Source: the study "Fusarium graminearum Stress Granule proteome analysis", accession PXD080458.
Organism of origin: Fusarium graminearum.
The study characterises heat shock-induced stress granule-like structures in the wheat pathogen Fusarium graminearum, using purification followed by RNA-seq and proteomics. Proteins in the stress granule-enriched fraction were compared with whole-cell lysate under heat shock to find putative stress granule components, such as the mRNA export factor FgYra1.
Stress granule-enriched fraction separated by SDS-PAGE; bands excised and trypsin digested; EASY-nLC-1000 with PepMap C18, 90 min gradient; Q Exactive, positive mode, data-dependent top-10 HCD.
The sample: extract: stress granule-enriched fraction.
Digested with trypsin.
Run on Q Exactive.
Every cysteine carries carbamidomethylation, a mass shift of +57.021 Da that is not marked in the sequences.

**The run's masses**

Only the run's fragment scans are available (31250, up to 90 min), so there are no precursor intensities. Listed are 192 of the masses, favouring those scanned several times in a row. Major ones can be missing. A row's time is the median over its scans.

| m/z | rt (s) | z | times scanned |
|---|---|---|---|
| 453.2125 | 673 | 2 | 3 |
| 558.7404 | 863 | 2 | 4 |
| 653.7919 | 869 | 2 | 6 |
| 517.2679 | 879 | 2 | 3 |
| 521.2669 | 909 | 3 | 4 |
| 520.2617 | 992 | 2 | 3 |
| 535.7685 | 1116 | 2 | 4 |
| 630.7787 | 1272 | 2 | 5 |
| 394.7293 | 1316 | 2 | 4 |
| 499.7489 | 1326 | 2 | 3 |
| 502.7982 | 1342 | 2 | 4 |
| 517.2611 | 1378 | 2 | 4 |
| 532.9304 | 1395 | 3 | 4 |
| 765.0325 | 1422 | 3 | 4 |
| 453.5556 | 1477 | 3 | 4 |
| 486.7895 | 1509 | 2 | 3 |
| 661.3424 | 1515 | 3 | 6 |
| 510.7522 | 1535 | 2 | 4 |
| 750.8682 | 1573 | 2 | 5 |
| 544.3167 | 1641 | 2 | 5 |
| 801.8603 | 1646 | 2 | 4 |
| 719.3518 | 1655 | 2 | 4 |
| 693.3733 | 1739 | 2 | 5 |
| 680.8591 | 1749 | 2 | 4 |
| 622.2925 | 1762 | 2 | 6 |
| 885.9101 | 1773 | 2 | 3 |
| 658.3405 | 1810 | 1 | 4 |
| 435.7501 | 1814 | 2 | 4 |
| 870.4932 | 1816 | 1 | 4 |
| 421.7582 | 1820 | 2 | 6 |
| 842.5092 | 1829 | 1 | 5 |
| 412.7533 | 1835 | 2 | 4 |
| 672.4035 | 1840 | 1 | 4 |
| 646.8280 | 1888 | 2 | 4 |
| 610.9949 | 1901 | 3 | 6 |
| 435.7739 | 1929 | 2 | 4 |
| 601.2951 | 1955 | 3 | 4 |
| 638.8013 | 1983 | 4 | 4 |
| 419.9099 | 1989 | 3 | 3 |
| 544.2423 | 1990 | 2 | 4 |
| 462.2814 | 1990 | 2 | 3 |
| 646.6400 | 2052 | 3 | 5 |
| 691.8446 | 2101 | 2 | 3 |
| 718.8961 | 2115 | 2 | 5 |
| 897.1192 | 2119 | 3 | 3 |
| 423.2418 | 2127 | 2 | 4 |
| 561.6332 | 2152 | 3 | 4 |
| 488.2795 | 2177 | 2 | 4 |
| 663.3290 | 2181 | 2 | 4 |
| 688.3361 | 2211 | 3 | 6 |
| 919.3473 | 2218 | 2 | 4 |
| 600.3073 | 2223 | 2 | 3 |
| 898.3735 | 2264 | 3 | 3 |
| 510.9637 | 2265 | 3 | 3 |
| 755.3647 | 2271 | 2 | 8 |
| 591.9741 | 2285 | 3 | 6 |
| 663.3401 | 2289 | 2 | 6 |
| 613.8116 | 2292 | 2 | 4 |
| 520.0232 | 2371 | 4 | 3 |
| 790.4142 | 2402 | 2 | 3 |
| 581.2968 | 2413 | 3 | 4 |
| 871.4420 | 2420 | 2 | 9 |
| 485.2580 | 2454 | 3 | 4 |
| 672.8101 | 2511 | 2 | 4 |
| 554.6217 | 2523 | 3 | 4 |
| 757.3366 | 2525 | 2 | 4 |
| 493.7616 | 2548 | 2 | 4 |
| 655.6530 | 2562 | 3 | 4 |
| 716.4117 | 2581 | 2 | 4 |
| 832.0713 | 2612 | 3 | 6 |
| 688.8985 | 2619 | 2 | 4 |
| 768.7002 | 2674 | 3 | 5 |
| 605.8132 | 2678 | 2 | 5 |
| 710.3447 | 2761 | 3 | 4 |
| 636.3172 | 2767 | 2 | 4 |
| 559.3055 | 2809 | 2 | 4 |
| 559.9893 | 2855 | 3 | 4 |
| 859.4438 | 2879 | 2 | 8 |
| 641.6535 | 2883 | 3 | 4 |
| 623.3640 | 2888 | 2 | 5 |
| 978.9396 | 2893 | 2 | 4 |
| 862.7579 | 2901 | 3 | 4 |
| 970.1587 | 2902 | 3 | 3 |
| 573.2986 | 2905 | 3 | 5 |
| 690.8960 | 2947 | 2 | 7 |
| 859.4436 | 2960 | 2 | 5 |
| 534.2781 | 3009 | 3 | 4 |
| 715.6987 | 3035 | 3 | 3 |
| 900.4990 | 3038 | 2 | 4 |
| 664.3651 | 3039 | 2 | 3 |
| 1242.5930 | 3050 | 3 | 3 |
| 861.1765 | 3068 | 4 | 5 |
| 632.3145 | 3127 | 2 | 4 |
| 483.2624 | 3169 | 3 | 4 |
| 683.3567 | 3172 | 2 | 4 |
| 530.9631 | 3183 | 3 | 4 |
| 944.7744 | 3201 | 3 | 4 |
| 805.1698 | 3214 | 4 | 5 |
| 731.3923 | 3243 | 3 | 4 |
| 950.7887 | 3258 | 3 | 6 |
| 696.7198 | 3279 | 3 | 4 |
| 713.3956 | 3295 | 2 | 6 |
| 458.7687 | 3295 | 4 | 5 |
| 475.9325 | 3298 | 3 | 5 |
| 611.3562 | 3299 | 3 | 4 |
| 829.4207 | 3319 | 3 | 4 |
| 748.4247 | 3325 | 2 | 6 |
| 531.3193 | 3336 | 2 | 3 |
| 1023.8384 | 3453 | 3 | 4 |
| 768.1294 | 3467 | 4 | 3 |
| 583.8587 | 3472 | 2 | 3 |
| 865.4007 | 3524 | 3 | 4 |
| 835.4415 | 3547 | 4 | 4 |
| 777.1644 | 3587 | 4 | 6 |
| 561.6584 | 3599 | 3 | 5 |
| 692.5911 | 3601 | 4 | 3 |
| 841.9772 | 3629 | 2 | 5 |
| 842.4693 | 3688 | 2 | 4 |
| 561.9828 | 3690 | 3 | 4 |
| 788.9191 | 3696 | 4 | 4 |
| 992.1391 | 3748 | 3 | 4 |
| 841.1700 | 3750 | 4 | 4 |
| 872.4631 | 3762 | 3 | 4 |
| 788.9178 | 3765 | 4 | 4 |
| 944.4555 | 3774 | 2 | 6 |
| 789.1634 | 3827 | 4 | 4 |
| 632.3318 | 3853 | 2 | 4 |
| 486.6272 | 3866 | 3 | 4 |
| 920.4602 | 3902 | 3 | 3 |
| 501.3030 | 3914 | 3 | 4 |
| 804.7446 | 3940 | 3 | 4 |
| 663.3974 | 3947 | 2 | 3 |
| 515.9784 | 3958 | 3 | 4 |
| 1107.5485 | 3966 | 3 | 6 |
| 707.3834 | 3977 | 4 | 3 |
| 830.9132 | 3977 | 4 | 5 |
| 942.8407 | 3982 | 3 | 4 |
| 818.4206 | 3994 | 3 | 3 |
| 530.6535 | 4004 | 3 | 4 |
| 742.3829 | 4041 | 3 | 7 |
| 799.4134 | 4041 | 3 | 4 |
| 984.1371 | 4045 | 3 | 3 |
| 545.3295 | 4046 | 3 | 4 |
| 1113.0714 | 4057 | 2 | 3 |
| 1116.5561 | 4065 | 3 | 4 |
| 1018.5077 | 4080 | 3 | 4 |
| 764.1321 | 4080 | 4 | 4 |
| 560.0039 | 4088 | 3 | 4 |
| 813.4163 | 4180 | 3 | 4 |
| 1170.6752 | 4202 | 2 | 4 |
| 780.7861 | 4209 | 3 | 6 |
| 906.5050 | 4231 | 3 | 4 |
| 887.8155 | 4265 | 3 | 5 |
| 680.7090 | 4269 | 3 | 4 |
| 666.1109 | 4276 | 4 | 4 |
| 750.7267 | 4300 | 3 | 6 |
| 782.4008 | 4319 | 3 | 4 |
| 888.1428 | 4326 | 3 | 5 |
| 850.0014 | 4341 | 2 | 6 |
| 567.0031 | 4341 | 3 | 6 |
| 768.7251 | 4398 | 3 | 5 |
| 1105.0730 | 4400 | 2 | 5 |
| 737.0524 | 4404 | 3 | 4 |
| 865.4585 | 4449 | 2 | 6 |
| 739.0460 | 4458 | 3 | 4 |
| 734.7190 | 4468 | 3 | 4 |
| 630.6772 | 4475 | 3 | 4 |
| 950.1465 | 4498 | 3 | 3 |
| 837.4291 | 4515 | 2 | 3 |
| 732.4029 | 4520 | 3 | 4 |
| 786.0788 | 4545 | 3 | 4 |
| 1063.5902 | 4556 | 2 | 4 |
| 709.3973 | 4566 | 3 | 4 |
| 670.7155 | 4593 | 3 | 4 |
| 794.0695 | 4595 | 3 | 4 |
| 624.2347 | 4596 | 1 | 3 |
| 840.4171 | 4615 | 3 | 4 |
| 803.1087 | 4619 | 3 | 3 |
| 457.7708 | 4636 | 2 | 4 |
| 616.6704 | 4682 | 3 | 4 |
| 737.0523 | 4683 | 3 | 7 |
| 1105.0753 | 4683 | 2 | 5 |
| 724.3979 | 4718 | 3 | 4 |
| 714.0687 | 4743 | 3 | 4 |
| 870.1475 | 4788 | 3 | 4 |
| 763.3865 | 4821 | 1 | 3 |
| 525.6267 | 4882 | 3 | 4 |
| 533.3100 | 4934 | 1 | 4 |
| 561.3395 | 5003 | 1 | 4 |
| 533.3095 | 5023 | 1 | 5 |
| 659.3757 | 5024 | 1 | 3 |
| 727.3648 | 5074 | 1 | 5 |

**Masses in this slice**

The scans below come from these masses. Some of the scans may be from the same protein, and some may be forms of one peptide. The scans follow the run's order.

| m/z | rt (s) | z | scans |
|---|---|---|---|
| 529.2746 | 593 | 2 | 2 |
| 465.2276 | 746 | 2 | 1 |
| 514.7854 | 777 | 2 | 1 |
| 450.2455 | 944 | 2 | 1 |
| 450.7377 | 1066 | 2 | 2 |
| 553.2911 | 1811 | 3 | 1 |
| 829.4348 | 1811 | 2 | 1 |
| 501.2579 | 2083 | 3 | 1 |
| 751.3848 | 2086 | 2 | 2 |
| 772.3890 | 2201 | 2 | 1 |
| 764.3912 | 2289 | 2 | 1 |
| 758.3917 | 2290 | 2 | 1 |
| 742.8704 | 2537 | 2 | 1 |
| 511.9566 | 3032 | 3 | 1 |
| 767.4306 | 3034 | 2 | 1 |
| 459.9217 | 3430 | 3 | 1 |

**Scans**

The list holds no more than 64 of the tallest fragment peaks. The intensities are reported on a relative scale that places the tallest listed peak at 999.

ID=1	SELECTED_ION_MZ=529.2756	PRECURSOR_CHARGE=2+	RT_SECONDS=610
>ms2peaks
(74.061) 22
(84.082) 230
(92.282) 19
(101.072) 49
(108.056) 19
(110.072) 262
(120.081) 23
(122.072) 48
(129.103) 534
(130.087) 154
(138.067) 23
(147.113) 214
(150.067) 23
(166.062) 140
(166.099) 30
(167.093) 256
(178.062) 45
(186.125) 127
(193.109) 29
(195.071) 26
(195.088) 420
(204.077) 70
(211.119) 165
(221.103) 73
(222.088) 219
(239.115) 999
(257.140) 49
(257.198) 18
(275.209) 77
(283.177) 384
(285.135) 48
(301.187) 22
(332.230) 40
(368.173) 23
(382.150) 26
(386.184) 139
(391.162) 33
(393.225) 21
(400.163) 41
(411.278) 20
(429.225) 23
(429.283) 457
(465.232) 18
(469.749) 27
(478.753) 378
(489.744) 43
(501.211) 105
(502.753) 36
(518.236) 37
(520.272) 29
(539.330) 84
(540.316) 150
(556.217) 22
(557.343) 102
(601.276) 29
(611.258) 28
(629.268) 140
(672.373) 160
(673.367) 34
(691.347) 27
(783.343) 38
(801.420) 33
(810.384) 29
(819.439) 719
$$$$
What it could be:
1. THFDQPGKK, firm
Source protein: 60S ribosomal protein L13 (FUG_LOCUS832, A0A2H3FQL3, Gibberella zeae)
Peaks accounted for: a1 = 74.061, imm K-NH3 = 84.082, imm Q = 101.072, imm H = 110.072, imm F = 120.081, y1-H2O = 129.103, y1-NH3 = 130.087, y1 = 147.113, int. GK = 186.125, a2 = 211.119, b2-H2O = 221.103, b2 = 239.115, int. HF-CO = 257.140, y2-H2O = 257.198, y2 = 275.209, int. PGK = 283.177, int. HF = 285.135, y3 = 332.230, b3-H2O = 368.173, b3 = 386.184, int. FDQ = 391.162, int. HFD = 400.163, y4 = 429.283, y8-H2O++ = 469.749, y8++ = 478.753, b4 = 501.211, precursor-H2O++ = 520.272, y5-NH3 = 540.316, y5 = 557.343, a5 = 601.276, b5-H2O = 611.258, b5 = 629.268, y6 = 672.373, b7 = 783.343, y7 = 819.439

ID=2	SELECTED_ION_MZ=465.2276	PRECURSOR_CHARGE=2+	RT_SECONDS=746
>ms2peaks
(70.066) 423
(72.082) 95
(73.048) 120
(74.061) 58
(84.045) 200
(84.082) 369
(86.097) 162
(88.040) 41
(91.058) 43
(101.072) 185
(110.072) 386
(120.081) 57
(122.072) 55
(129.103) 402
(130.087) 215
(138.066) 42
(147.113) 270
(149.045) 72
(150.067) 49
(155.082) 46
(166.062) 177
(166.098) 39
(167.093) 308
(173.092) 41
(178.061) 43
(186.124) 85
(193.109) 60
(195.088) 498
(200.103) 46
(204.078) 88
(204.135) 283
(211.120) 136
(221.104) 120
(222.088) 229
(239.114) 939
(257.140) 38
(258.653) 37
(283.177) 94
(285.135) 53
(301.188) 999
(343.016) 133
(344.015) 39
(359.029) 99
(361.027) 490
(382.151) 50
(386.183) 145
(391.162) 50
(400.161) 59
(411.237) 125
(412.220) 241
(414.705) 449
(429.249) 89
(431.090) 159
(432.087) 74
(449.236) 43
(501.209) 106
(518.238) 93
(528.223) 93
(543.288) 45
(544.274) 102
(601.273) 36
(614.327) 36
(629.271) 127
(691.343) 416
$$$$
Against scan 1, the neutral mass is about 128.10 Da lighter. Recurring here: that scan's b2, b3, b4, b5 and y1. Shifted by that mass: that scan's y3 to 204.135 (y2 here), y4 to 301.188 (y3 here), y5 to 429.249 (y4 here), y6 to 544.274 (y5 here), y7 to 691.343 (y6 here).
What it could be:
1. THFDQPGK, firm
Source protein: 60S ribosomal protein L13 (FUG_LOCUS832, A0A2H3FQL3, Gibberella zeae)
Peaks accounted for: imm P = 70.066, a1 = 74.061, imm Q-NH3 = 84.045, imm K-NH3 = 84.082, imm D = 88.040, imm Q = 101.072, imm H = 110.072, imm F = 120.081, y1-H2O = 129.103, y1-NH3 = 130.087, y1 = 147.113, int. PG = 155.082, y2-H2O = 186.124, y2 = 204.135, a2 = 211.120, b2-H2O = 221.104, b2 = 239.114, int. HF-CO = 257.140, y3-H2O = 283.177, int. HF = 285.135, y3 = 301.188, b3 = 386.183, int. FDQ = 391.162, int. HFD = 400.161, y4-H2O = 411.237, y4-NH3 = 412.220, y7++ = 414.705, y4 = 429.249, b4 = 501.209, int. HFDQ = 528.223, y5 = 544.274, a5 = 601.273, b5 = 629.271, y6 = 691.343

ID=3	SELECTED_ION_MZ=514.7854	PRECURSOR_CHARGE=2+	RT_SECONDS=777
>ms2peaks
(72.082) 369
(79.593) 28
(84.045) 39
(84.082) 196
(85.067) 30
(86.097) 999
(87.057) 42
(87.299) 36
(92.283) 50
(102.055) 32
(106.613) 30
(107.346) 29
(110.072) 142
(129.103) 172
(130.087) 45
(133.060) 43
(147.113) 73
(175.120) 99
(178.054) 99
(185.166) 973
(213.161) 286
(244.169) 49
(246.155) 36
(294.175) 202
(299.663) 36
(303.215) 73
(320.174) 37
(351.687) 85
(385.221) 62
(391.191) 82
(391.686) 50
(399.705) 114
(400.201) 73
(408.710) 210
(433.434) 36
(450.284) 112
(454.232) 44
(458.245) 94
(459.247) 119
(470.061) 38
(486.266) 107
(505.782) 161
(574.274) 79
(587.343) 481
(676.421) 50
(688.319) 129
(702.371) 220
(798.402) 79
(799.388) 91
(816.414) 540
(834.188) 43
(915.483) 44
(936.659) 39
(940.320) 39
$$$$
What it could be:
1. LVNN(deam)HFRK, firm
Source protein: 60S ribosomal protein L13 (FUG_LOCUS832, A0A2H3FQL3, Gibberella zeae)
Peaks accounted for: imm V = 72.082, imm K-NH3 = 84.082, imm L/I = 86.097, imm N = 87.057, imm H = 110.072, y1-H2O = 129.103, y1-NH3 = 130.087, y1 = 147.113, a2 = 185.166, b2 = 213.161, y4++ = 294.175, y2 = 303.215, y5++ = 351.687, y6-NH3++ = 400.201, y6++ = 408.710, y3 = 450.284, y7++ = 458.245, precursor-H2O++ = 505.782, y4 = 587.343, y5 = 702.371, y6-NH3 = 799.388, y6 = 816.414, y7 = 915.483

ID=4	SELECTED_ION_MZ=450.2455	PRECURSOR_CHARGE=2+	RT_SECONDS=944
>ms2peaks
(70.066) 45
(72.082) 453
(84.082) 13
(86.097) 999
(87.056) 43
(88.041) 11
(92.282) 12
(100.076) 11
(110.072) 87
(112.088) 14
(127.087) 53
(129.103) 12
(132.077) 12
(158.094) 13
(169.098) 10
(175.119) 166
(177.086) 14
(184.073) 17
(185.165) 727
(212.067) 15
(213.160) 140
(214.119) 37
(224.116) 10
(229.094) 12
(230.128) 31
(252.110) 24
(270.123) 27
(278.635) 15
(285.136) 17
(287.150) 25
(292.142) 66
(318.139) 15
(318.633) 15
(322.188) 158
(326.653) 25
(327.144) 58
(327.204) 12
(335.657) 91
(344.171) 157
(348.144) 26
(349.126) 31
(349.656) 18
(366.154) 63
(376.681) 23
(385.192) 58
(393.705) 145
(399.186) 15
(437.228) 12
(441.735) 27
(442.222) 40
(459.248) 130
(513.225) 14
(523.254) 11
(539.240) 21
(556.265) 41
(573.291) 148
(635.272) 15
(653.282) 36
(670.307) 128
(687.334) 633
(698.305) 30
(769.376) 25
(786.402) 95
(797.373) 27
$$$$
Relative to scan 3, this peptide measures about 129.08 Da lighter. The peaks in common include that scan's b2. Shifted by that mass, divided by the ion's charge: that scan's y5 to 573.291 (y4 here), y5++ to 287.150 (y4++ here), y6 to 687.334 (y5 here), y6++ to 344.171 (y5++ here), y7 to 786.402 (y6 here).
What it could be:
1. LVNNHFR, firm
Source protein: 60S ribosomal protein L13 (FUG_LOCUS832, A0A2H3FQL3, Gibberella zeae)
Peaks accounted for: imm V = 72.082, imm L/I = 86.097, imm N = 87.056, imm H = 110.072, imm R-NH3 = 112.088, y1-NH3 = 158.094, y1 = 175.119, a2 = 185.165, b2 = 213.160, int. VN = 214.119, int. NH-CO = 224.116, int. NN = 229.094, int. NH = 252.110, y4-NH3++ = 278.635, int. HF = 285.136, y4++ = 287.150, y2 = 322.188, b3 = 327.204, y5-NH3++ = 335.657, y5++ = 344.171, int. NNH = 366.154, y6-NH3++ = 385.192, y6++ = 393.705, precursor-NH3++ = 441.735, y3-NH3 = 442.222, y3 = 459.248, int. NNHF = 513.225, y4-NH3 = 556.265, y4 = 573.291, y5-NH3 = 670.307, y5 = 687.334, y6-NH3 = 769.376, y6 = 786.402

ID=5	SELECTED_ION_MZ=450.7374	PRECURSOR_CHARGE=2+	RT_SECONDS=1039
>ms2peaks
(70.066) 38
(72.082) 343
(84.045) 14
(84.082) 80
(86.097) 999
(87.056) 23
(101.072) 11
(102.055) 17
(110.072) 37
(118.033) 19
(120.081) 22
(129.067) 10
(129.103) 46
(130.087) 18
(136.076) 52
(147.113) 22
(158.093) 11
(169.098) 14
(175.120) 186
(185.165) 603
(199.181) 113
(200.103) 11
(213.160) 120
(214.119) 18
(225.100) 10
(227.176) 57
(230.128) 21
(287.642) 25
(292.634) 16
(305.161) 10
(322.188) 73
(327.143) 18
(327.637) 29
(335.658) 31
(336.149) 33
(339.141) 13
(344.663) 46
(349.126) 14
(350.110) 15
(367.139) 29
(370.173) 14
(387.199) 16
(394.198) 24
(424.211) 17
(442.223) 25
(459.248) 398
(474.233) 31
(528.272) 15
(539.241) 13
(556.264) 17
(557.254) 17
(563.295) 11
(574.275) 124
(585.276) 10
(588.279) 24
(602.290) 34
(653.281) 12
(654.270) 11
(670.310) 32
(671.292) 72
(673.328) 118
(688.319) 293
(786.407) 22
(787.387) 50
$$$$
Relative to scan 4, the neutral mass is about 0.98 Da heavier. Shared peaks include that scan's b2, y1, y2 and y3. Shifted by that mass, divided by the ion's charge: scan 4's y4 to 574.275, y4++ to 287.642, y5 to 688.319, y5++ to 344.663, y6 to 787.387.
What it could be:
1. LVNN(deam)HFR, firm
Source protein: 60S ribosomal protein L13 (FUG_LOCUS832, A0A2H3FQL3, Gibberella zeae)
Peaks accounted for: imm V = 72.082, imm L/I = 86.097, imm N = 87.056, imm H = 110.072, imm F = 120.081, y1-NH3 = 158.093, y1 = 175.120, a2 = 185.165, b2 = 213.160, int. VN = 214.119, y4++ = 287.642, y2-NH3 = 305.161, y2 = 322.188, y5-NH3++ = 336.149, y5++ = 344.663, int. NN(deam)H = 367.139, y6++ = 394.198, y3 = 459.248, y4-H2O = 556.264, y4-NH3 = 557.254, y4 = 574.275, y5-NH3 = 671.292, y5 = 688.319, y6 = 787.387

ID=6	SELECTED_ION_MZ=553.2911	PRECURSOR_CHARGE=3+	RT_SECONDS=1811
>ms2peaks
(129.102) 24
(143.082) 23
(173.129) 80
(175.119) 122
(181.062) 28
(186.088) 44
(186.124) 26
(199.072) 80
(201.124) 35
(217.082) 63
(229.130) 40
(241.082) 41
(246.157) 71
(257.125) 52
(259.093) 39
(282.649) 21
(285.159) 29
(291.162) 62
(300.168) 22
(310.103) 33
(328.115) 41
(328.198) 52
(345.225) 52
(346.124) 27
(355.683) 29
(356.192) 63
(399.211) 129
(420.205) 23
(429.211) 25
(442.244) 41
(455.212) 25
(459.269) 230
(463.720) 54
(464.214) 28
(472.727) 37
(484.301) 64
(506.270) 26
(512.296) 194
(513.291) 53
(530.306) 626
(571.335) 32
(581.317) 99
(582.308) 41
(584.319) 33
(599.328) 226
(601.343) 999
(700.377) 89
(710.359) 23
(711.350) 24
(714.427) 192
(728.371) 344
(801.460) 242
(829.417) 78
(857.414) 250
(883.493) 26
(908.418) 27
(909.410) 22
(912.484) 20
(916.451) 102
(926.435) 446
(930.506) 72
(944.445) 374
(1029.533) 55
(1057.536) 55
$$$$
What it could be:
1. RQNLSEESLAANVAR, firm
Source protein: 60S ribosomal protein L13 (FUG_LOCUS832, A0A2H3FQL3, Gibberella zeae)
Peaks accounted for: int. AA = 143.082, int. LS-CO = 173.129, y1 = 175.119, int. AN = 186.088, int. SE-H2O = 199.072, int. LS = 201.124, int. SE = 217.082, y2-NH3 = 229.130, int. EE-H2O = 241.082, y2 = 246.157, int. AAN = 257.125, int. EE = 259.093, int. ANV = 285.159, b5-H2O++ = 291.162, b5++ = 300.168, int. SEE-H2O = 328.115, y3-NH3 = 328.198, y3 = 345.225, int. SEE = 346.124, b6-H2O++ = 355.683, int. QNL = 356.192, b3 = 399.211, b7-H2O++ = 420.205, b7++ = 429.211, y4-NH3 = 442.244, y4 = 459.269, b8-H2O++ = 463.720, b8-NH3++ = 464.214, b8++ = 472.727, a4 = 484.301, b4 = 512.296, y5 = 530.306, a5 = 571.335, b5-H2O = 581.317, y6-NH3 = 584.319, b5 = 599.328, y6 = 601.343, a6 = 700.377, b6-H2O = 710.359, b6-NH3 = 711.350, y7 = 714.427, b6 = 728.371, y8 = 801.460, a7 = 829.417, b7 = 857.414, y9-H2O = 912.484, a8 = 916.451, b8-H2O = 926.435, y9 = 930.506, b8 = 944.445, a9 = 1029.533, b9 = 1057.536

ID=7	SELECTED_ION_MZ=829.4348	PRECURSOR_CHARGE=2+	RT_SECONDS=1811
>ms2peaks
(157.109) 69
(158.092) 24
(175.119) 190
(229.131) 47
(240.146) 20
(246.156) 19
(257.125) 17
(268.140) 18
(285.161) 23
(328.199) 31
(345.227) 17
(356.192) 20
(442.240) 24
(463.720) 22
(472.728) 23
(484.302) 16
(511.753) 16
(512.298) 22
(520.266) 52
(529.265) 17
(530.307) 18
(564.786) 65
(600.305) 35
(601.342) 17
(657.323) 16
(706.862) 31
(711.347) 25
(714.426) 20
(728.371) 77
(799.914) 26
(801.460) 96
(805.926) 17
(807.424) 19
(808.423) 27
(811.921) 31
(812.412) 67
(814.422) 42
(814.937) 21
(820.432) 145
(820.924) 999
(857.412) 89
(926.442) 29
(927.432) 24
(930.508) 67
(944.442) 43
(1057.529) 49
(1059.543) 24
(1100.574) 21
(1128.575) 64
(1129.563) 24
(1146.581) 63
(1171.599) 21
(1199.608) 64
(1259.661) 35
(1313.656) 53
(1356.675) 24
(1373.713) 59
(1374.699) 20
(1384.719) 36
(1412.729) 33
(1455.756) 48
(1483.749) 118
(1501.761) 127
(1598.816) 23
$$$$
Same neutral mass as scan 6, in a different charge state and at about the same time. The peaks in common include that scan's y1, y2, y3, y5, y6, y7, y8 and y9.
What it could be:
1. RQNLSEESLAANVAR, firm
Source protein: 60S ribosomal protein L13 (FUG_LOCUS832, A0A2H3FQL3, Gibberella zeae)
Peaks accounted for: y1-H2O = 157.109, y1-NH3 = 158.092, y1 = 175.119, y2-NH3 = 229.131, y2 = 246.156, int. AAN = 257.125, b2-NH3 = 268.140, y3-NH3 = 328.199, y3 = 345.227, int. QNL = 356.192, y4-NH3 = 442.240, b8-H2O++ = 463.720, b8++ = 472.728, a4 = 484.302, b4 = 512.298, b9-H2O++ = 520.266, b9++ = 529.265, y5 = 530.307, b10++ = 564.786, b11++ = 600.305, y6 = 601.342, b12++ = 657.323, b13++ = 706.862, b6-NH3 = 711.347, y7 = 714.426, b6 = 728.371, y8 = 801.460, precursor-H2O++ = 820.432, precursor-NH3++ = 820.924, b7 = 857.412, b8-H2O = 926.442, b8-NH3 = 927.432, y9 = 930.508, b8 = 944.442, b9 = 1057.529, y10 = 1059.543, a10 = 1100.574, b10 = 1128.575, y11-NH3 = 1129.563, y11 = 1146.581, b11 = 1199.608, y12 = 1259.661, b12 = 1313.656, y13-NH3 = 1356.675, y13 = 1373.713, a13 = 1384.719, b13 = 1412.729, a14 = 1455.756, b14 = 1483.749, y14 = 1501.761

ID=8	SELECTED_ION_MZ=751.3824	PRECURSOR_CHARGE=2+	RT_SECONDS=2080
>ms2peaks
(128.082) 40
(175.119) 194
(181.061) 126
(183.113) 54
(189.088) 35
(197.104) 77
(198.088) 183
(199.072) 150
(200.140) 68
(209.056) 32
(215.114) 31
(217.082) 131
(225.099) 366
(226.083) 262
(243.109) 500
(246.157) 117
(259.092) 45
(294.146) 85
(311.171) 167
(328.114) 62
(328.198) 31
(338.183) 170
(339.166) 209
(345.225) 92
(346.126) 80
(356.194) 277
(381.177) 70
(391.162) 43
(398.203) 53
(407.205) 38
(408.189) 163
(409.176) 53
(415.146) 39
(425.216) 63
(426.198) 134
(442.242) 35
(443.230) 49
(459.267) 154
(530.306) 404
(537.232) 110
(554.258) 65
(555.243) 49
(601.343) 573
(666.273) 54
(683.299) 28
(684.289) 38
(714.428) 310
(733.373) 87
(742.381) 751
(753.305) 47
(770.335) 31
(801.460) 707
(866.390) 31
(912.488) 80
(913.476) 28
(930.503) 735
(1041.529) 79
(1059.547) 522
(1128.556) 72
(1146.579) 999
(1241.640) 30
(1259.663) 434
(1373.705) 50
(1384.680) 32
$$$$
Against scan 6, this peptide measures about 156.10 Da lighter. Recurring here: scan 6's y2, y3, y4, y5, y6, y7, y8 and y9. Shifted by that mass: scan 6's b3 to 243.109 (b2 here), b4 to 356.194 (b3 here), b5 to 443.230 (b4 here).
What it could be:
1. QNLSEESLAANVAR, firm
Source protein: 60S ribosomal protein L13 (FUG_LOCUS832, A0A2H3FQL3, Gibberella zeae)
Peaks accounted for: y1 = 175.119, int. SE-CO = 189.088, int. SE-H2O = 199.072, a2 = 215.114, int. SE = 217.082, b2-H2O = 225.099, b2-NH3 = 226.083, b2 = 243.109, y2 = 246.157, int. EE = 259.092, int. SEE-H2O = 328.114, a3 = 328.198, b3-H2O = 338.183, b3-NH3 = 339.166, y3 = 345.225, int. SEE = 346.126, b3 = 356.194, b4-H2O = 425.216, b4-NH3 = 426.198, y4-NH3 = 442.242, b4 = 443.230, y4 = 459.267, y5 = 530.306, b5-H2O = 554.258, b5-NH3 = 555.243, y6 = 601.343, b6-H2O = 683.299, b6-NH3 = 684.289, y7 = 714.428, precursor-H2O++ = 742.381, b7-H2O = 770.335, y8 = 801.460, y9-H2O = 912.488, y9-NH3 = 913.476, y9 = 930.503, y10-H2O = 1041.529, y10 = 1059.547, y11 = 1146.579, y12 = 1259.663, y13 = 1373.705

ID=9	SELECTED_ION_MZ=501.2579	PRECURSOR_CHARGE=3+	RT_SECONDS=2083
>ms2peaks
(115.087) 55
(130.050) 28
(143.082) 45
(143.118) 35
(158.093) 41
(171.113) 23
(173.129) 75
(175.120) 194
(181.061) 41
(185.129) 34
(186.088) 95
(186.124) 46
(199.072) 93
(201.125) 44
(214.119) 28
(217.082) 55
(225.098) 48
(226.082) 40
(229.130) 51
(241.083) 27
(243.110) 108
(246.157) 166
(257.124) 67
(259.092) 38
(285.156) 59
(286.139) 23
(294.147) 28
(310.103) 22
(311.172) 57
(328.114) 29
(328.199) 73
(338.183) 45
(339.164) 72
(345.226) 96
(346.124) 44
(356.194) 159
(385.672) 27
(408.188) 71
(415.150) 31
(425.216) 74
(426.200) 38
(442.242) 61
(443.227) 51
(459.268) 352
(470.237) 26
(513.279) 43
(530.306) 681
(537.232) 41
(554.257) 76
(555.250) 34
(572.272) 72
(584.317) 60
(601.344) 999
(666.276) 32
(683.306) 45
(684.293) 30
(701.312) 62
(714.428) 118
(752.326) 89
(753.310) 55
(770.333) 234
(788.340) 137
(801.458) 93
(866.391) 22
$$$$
Same neutral mass as scan 8, at another charge and at about the same time. Shared peaks include that scan's y1, y2, y3, y4, y5, y6, y7 and y8.
What it could be:
1. QNLSEESLAANVAR, firm
Source protein: 60S ribosomal protein L13 (FUG_LOCUS832, A0A2H3FQL3, Gibberella zeae)
Peaks accounted for: int. AA-CO = 115.087, int. AA = 143.082, int. VA-CO = 143.118, y1-NH3 = 158.093, int. VA = 171.113, int. LS-CO = 173.129, y1 = 175.120, int. LA = 185.129, int. AN = 186.088, int. NV-CO = 186.124, int. SE-H2O = 199.072, int. LS = 201.125, int. NV = 214.119, int. SE = 217.082, b2-H2O = 225.098, b2-NH3 = 226.082, y2-NH3 = 229.130, int. EE-H2O = 241.083, b2 = 243.110, y2 = 246.157, int. AAN = 257.124, int. EE = 259.092, int. ANV = 285.156, int. SEE-H2O = 328.114, a3 = 328.199, b3-H2O = 338.183, b3-NH3 = 339.164, y3 = 345.226, int. SEE = 346.124, b3 = 356.194, b4-H2O = 425.216, b4-NH3 = 426.200, y4-NH3 = 442.242, b4 = 443.227, y4 = 459.268, y5-NH3 = 513.279, y5 = 530.306, b5-H2O = 554.257, b5 = 572.272, y6-NH3 = 584.317, y6 = 601.344, b6-H2O = 683.306, b6 = 701.312, y7 = 714.428, b7-H2O = 770.333, b7 = 788.340, y8 = 801.458

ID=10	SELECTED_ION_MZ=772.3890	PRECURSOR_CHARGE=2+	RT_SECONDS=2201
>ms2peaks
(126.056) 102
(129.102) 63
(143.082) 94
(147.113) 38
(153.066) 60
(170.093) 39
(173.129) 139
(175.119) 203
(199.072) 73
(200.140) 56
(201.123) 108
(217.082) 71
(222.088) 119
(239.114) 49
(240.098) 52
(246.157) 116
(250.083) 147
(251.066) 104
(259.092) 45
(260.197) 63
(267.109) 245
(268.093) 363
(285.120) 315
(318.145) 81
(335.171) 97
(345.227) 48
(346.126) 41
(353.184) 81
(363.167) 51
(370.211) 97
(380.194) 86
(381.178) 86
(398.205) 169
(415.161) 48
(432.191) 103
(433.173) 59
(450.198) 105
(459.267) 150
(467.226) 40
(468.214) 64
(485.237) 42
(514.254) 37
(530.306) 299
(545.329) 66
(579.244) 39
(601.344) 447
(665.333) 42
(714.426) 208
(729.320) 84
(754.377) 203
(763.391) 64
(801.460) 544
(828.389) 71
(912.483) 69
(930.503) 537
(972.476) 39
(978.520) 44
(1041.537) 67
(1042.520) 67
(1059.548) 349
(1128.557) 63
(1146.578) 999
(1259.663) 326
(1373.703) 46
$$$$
Against scan 9, this peptide measures about 42.01 Da heavier. Recurring here: that scan's y1, y2, y3, y4, y5, y6, y7 and y8. Moved by the same mass: scan 9's b2 to 285.120, b3 to 398.205, b4 to 485.237.
What it could be:
1. (ac)-QNLSEESLAANVAR, fair
Source protein: 60S ribosomal protein L13 (FUG_LOCUS832, A0A2H3FQL3, Gibberella zeae), if the peptide is right
Peaks accounted for: a1 = 143.082, int. LS-CO = 173.129, y1 = 175.119, int. SE-H2O = 199.072, int. LS = 201.123, int. SE = 217.082, y2 = 246.157, int. EE = 259.092, b2-H2O = 267.109, b2-NH3 = 268.093, b2 = 285.120, y3 = 345.227, int. SEE = 346.126, a3 = 370.211, b3-H2O = 380.194, b3-NH3 = 381.178, b3 = 398.205, y4 = 459.267, b4-H2O = 467.226, b4-NH3 = 468.214, b4 = 485.237, y5 = 530.306, y6 = 601.344, y7 = 714.426, precursor-H2O++ = 763.391, y8 = 801.460, y9 = 930.503, y10-H2O = 1041.537, y10-NH3 = 1042.520, y10 = 1059.548, y11-H2O = 1128.557, y11 = 1146.578, y12 = 1259.663, y13 = 1373.703

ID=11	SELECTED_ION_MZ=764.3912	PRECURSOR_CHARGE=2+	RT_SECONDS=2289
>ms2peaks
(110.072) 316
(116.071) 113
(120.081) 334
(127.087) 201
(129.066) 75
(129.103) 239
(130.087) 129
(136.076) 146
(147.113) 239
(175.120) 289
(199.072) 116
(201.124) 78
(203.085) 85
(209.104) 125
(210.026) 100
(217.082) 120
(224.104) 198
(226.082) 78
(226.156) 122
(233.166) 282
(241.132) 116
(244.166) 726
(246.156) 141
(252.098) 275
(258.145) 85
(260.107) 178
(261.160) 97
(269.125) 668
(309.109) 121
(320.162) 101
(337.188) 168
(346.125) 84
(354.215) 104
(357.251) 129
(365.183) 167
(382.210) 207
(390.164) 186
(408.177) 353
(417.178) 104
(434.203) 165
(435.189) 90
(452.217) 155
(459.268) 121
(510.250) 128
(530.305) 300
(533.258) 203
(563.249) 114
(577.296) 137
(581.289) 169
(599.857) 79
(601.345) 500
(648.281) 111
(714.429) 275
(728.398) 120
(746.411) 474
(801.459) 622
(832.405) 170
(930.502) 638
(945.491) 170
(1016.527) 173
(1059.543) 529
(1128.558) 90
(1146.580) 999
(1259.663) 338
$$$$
Relative to scan 9, the neutral mass is about 26.02 Da heavier. The peaks in common include scan 9's y1, y2, y4, y5, y6, y7 and y8. Shifted by that mass: that scan's b2 to 269.125, b3 to 382.210.
What it could be:
1. (+26)-QNLSEESLAANVAR, fair
Source protein: 60S ribosomal protein L13 (FUG_LOCUS832, A0A2H3FQL3, Gibberella zeae), if the peptide is right
Peaks accounted for: a1 = 127.087, y1 = 175.120, int. SE-H2O = 199.072, int. LS = 201.124, int. SE = 217.082, a2 = 241.132, y2 = 246.156, b2-NH3 = 252.098, b2 = 269.125, int. SEE = 346.125, a3 = 354.215, b3-NH3 = 365.183, b3 = 382.210, b4-NH3 = 452.217, y4 = 459.268, y5 = 530.305, y6 = 601.345, y7 = 714.429, y8 = 801.459, y9 = 930.502, y10 = 1059.543, y11-H2O = 1128.558, y11 = 1146.580, y12 = 1259.663

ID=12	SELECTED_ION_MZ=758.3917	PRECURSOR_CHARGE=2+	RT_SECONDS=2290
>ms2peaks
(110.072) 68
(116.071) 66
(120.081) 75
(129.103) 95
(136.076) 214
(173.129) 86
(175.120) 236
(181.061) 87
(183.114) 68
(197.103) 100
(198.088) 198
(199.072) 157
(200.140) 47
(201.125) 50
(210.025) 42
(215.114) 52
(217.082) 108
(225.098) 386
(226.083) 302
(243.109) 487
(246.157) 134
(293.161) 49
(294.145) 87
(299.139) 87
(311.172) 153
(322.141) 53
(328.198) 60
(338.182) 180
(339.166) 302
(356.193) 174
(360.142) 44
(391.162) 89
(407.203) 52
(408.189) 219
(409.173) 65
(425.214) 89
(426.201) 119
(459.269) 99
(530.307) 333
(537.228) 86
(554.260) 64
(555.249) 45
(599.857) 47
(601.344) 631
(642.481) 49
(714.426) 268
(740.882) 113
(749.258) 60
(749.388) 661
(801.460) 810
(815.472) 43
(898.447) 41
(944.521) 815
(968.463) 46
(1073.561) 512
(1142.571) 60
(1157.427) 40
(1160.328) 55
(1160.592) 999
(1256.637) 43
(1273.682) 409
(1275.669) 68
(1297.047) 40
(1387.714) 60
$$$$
Compared with scan 9, the neutral mass is about 14.02 Da heavier. Shared peaks include scan 9's b3, y1, y2, y4, y5, y6, y7 and y8.
What it could be:
1. QNLSEE(me)SLAANVAR, good
Source protein: 60S ribosomal protein L13 (FUG_LOCUS832, A0A2H3FQL3, Gibberella zeae)
Peaks accounted for: int. LS-CO = 173.129, y1 = 175.120, int. LS-H2O = 183.114, int. SE-H2O = 199.072, int. LS = 201.125, a2 = 215.114, int. SE = 217.082, b2-H2O = 225.098, b2-NH3 = 226.083, b2 = 243.109, y2 = 246.157, a3 = 328.198, b3-H2O = 338.182, b3-NH3 = 339.166, b3 = 356.193, int. SEE(me) = 360.142, b4-H2O = 425.214, b4-NH3 = 426.201, y4 = 459.269, y5 = 530.307, b5-H2O = 554.260, b5-NH3 = 555.249, y6 = 601.344, y7 = 714.426, precursor-H2O++ = 749.388, y8 = 801.460, y9 = 944.521, b9-H2O = 968.463, y10 = 1073.561, y11-H2O = 1142.571, y11 = 1160.592, y12-NH3 = 1256.637, y12 = 1273.682, y13 = 1387.714

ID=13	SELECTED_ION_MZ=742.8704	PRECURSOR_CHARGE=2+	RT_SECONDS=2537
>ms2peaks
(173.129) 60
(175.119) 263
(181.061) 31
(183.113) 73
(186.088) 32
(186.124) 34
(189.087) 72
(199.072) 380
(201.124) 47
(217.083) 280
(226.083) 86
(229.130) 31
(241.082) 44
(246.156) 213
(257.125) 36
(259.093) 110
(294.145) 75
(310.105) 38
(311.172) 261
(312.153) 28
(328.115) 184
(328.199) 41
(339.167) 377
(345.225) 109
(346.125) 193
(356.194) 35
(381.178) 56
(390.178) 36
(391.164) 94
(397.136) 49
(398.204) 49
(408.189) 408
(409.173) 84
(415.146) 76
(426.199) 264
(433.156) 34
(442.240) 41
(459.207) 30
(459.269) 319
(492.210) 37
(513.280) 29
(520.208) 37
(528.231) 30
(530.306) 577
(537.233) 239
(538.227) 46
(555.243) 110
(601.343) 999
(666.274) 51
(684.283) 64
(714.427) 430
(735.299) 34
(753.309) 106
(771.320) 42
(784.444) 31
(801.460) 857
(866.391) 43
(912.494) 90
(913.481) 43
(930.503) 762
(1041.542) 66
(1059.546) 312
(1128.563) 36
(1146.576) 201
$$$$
Compared with scan 8, this peptide measures about 17.02 Da lighter. Recurring here: that scan's y4, y5, y6, y7, y8, y9, y10 and y11. Shifted by that mass: scan 8's b2 to 226.083, b3 to 339.167, b4 to 426.199.
What it could be:
1. (pyro)-QNLSEESLAANVAR, firm
Source protein: 60S ribosomal protein L13 (FUG_LOCUS832, A0A2H3FQL3, Gibberella zeae)
Peaks accounted for: int. LS-CO = 173.129, y1 = 175.119, int. LS-H2O = 183.113, int. AN = 186.088, int. SE-CO = 189.087, int. SE-H2O = 199.072, int. LS = 201.124, int. SE = 217.083, b2 = 226.083, y2-NH3 = 229.130, int. EE-H2O = 241.082, y2 = 246.156, int. AAN = 257.125, int. EE = 259.093, a3 = 311.172, int. SEE-H2O = 328.115, y3-NH3 = 328.199, b3 = 339.167, y3 = 345.225, int. SEE = 346.125, int. AANV = 356.194, a4 = 398.204, b4-H2O = 408.189, b4-NH3 = 409.173, b4 = 426.199, int. SEES = 433.156, y4-NH3 = 442.240, int. LSEE = 459.207, y4 = 459.269, y5-NH3 = 513.280, y5 = 530.306, b5-H2O = 537.233, b5 = 555.243, y6 = 601.343, b6-H2O = 666.274, b6 = 684.283, y7 = 714.427, b7-H2O = 753.309, b7 = 771.320, y8 = 801.460, b8-H2O = 866.391, y9-H2O = 912.494, y9-NH3 = 913.481, y9 = 930.503, y10-H2O = 1041.542, y10 = 1059.546, y11-H2O = 1128.563, y11 = 1146.576

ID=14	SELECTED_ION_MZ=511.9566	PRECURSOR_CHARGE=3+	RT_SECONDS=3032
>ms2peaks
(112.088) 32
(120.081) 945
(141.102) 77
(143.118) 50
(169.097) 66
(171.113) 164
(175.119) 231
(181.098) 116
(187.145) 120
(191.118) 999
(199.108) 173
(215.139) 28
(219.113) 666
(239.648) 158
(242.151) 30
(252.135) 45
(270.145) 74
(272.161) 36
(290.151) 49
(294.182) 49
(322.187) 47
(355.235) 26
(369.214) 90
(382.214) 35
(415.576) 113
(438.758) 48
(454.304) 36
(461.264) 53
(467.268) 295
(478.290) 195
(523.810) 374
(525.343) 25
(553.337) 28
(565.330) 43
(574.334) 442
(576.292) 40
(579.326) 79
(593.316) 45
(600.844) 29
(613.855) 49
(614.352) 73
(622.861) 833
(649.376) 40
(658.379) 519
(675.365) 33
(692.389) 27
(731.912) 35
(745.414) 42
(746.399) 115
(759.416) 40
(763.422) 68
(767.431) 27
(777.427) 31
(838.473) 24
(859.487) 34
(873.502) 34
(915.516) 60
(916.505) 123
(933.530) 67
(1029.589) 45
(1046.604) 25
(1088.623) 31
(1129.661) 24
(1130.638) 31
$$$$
What it could be:
1. AFAPTIGIAVDFRR, firm
Source protein: 60S ribosomal protein L13 (FUG_LOCUS832, A0A2H3FQL3, Gibberella zeae)
Peaks accounted for: imm R-NH3 = 112.088, imm F = 120.081, int. AP-CO = 141.102, int. IG-CO = 143.118, int. AP = 169.097, int. IG = 171.113, y1 = 175.119, int. PT-H2O = 181.098, int. TI-CO = 187.145, a2 = 191.118, int. PT = 199.108, int. TI = 215.139, b2 = 219.113, y3++ = 239.648, int. GIA = 242.151, int. APT-H2O = 252.135, int. APT = 270.145, int. TIG = 272.161, b3 = 290.151, int. IGIA = 355.235, int. PTIG = 369.214, y6++ = 382.214, y11+++ = 415.576, y7++ = 438.758, y3-NH3 = 461.264, y8++ = 467.268, y3 = 478.290, y9++ = 523.810, int. PTIGIA = 553.337, y10-H2O++ = 565.330, y10++ = 574.334, y4-NH3 = 576.292, y4 = 593.316, y11-H2O++ = 613.855, y11-NH3++ = 614.352, y11++ = 622.861, y12-H2O++ = 649.376, y12++ = 658.379, y5-NH3 = 675.365, y5 = 692.389, y13++ = 731.912, y6-H2O = 745.414, y6-NH3 = 746.399, y6 = 763.422, precursor++ = 767.431, y7-NH3 = 859.487, y8-H2O = 915.516, y8-NH3 = 916.505, y8 = 933.530, y9-NH3 = 1029.589, y9 = 1046.604, y10-H2O = 1129.661, y10-NH3 = 1130.638

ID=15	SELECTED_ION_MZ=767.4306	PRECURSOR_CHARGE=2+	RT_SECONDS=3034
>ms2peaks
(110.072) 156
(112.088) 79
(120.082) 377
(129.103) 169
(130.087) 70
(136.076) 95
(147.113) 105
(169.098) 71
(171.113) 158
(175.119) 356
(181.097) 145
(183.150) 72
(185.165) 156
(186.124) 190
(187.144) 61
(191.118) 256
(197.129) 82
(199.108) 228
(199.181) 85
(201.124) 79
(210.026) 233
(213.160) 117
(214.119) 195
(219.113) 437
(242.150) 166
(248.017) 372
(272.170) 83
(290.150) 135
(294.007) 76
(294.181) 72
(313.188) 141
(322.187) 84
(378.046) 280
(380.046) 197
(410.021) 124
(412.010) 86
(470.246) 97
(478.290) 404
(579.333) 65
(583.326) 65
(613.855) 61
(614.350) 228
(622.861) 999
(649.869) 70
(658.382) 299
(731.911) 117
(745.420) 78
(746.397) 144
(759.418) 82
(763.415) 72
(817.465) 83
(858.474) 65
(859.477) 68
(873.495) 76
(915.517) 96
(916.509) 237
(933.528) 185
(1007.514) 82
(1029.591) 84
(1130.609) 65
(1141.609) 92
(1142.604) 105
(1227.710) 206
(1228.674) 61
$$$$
The same neutral mass as scan 14, in a different charge state and at about the same time. Shared peaks include that scan's b3, y1, y3, y6, y8, y11++, y12++ and y13++.
What it could be:
1. AFAPTIGIAVDFRR, firm
Source protein: 60S ribosomal protein L13 (FUG_LOCUS832, A0A2H3FQL3, Gibberella zeae)
Peaks accounted for: imm R-NH3 = 112.088, imm F = 120.082, int. AP = 169.098, int. IG = 171.113, y1 = 175.119, int. PT-H2O = 181.097, a2 = 191.118, int. PT = 199.108, b2 = 219.113, int. GIA = 242.150, b3 = 290.150, b5-H2O = 470.246, y3 = 478.290, b6-H2O = 583.326, y11-H2O++ = 613.855, y11-NH3++ = 614.350, y11++ = 622.861, y12-NH3++ = 649.869, y12++ = 658.382, y13++ = 731.911, y6-NH3 = 746.397, y6 = 763.415, y7-NH3 = 859.477, y8-H2O = 915.517, y8-NH3 = 916.509, y8 = 933.528, y9-NH3 = 1029.591

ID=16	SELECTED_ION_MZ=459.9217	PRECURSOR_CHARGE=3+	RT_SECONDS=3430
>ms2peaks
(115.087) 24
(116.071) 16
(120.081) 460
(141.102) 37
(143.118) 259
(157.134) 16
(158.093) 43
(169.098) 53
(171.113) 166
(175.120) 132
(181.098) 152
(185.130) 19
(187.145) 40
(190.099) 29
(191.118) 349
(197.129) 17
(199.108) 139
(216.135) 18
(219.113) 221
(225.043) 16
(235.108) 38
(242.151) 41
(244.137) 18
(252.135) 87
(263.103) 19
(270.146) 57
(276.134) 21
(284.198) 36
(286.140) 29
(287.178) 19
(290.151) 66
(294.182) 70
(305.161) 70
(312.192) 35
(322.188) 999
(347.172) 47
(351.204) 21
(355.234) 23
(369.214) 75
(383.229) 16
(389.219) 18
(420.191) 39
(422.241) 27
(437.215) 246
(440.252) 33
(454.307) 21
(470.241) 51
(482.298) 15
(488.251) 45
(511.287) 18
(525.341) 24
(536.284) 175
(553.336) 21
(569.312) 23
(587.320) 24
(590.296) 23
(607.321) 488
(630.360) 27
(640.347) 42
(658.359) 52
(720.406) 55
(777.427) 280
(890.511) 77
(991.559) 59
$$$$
Compared with scan 15, this peptide measures about 156.10 Da lighter. The peaks in common include scan 15's b2, b3 and y1. Shifted by that mass: scan 15's y3 to 322.188 (y2 here), y6 to 607.321 (y5 here), y8 to 777.427 (y7 here).
What it could be:
1. AFAPTIGIAVDFR, firm
Source protein: 60S ribosomal protein L13 (FUG_LOCUS832, A0A2H3FQL3, Gibberella zeae)
Peaks accounted for: imm F = 120.081, int. AP-CO = 141.102, int. IG-CO = 143.118, int. IA-CO = 157.134, y1-NH3 = 158.093, int. AP = 169.098, int. IG = 171.113, y1 = 175.120, int. PT-H2O = 181.098, int. IA = 185.130, a2 = 191.118, int. PT = 199.108, b2 = 219.113, int. DF-CO = 235.108, int. GIA = 242.151, int. APT-H2O = 252.135, int. DF = 263.103, int. APT = 270.146, int. IGI = 284.198, int. AVD = 286.140, b3 = 290.151, int. PTI-H2O = 294.182, y2-NH3 = 305.161, int. PTI = 312.192, y2 = 322.188, int. IGIA = 355.234, int. PTIG = 369.214, int. APTI = 383.229, y7++ = 389.219, y3-NH3 = 420.191, y3 = 437.215, b5-H2O = 470.241, int. PTIGI = 482.298, b5 = 488.251, y4 = 536.284, int. PTIGIA = 553.336, y5-NH3 = 590.296, y5 = 607.321, a7 = 630.360, b7-H2O = 640.347, b7 = 658.359, y6 = 720.406, y7 = 777.427, y8 = 890.511, y9 = 991.559

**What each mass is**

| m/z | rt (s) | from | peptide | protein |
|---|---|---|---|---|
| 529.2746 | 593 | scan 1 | THFDQPGKK | 60S ribosomal protein L13 (A0A2H3FQL3) |
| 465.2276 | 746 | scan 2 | THFDQPGK | 60S ribosomal protein L13 (A0A2H3FQL3) |
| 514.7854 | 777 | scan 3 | LVNN(deam)HFRK | 60S ribosomal protein L13 (A0A2H3FQL3) |
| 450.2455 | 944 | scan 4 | LVNNHFR | 60S ribosomal protein L13 (A0A2H3FQL3) |
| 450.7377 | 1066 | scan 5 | LVNN(deam)HFR | 60S ribosomal protein L13 (A0A2H3FQL3) |
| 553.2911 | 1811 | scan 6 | RQNLSEESLAANVAR | 60S ribosomal protein L13 (A0A2H3FQL3) |
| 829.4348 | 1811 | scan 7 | RQNLSEESLAANVAR | 60S ribosomal protein L13 (A0A2H3FQL3) |
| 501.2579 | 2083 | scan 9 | QNLSEESLAANVAR | 60S ribosomal protein L13 (A0A2H3FQL3) |
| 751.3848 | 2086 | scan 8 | QNLSEESLAANVAR | 60S ribosomal protein L13 (A0A2H3FQL3) |
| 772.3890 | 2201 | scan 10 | (ac)-QNLSEESLAANVAR (uncertain) | 60S ribosomal protein L13 (A0A2H3FQL3), if the peptide is right |
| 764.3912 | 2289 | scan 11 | (+26)-QNLSEESLAANVAR (uncertain) | 60S ribosomal protein L13 (A0A2H3FQL3), if the peptide is right |
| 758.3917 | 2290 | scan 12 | QNLSEE(me)SLAANVAR | 60S ribosomal protein L13 (A0A2H3FQL3) |
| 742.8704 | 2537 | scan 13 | (pyro)-QNLSEESLAANVAR | 60S ribosomal protein L13 (A0A2H3FQL3) |
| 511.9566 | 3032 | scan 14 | AFAPTIGIAVDFRR | 60S ribosomal protein L13 (A0A2H3FQL3) |
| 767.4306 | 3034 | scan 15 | AFAPTIGIAVDFRR | 60S ribosomal protein L13 (A0A2H3FQL3) |
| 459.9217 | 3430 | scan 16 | AFAPTIGIAVDFR | 60S ribosomal protein L13 (A0A2H3FQL3) |

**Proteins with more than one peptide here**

- Scans 1, 2, 3, 4, 5, 6, 7, 8, 9, 12, 13, 14, 15 and 16: 8 peptides of 60S ribosomal protein L13 (FUG_LOCUS832, A0A2H3FQL3, Gibberella zeae). These scans cover residues 9-16, 24-32 and 88-115 of its 212 residues. Scans 10 and 11 may belong here too.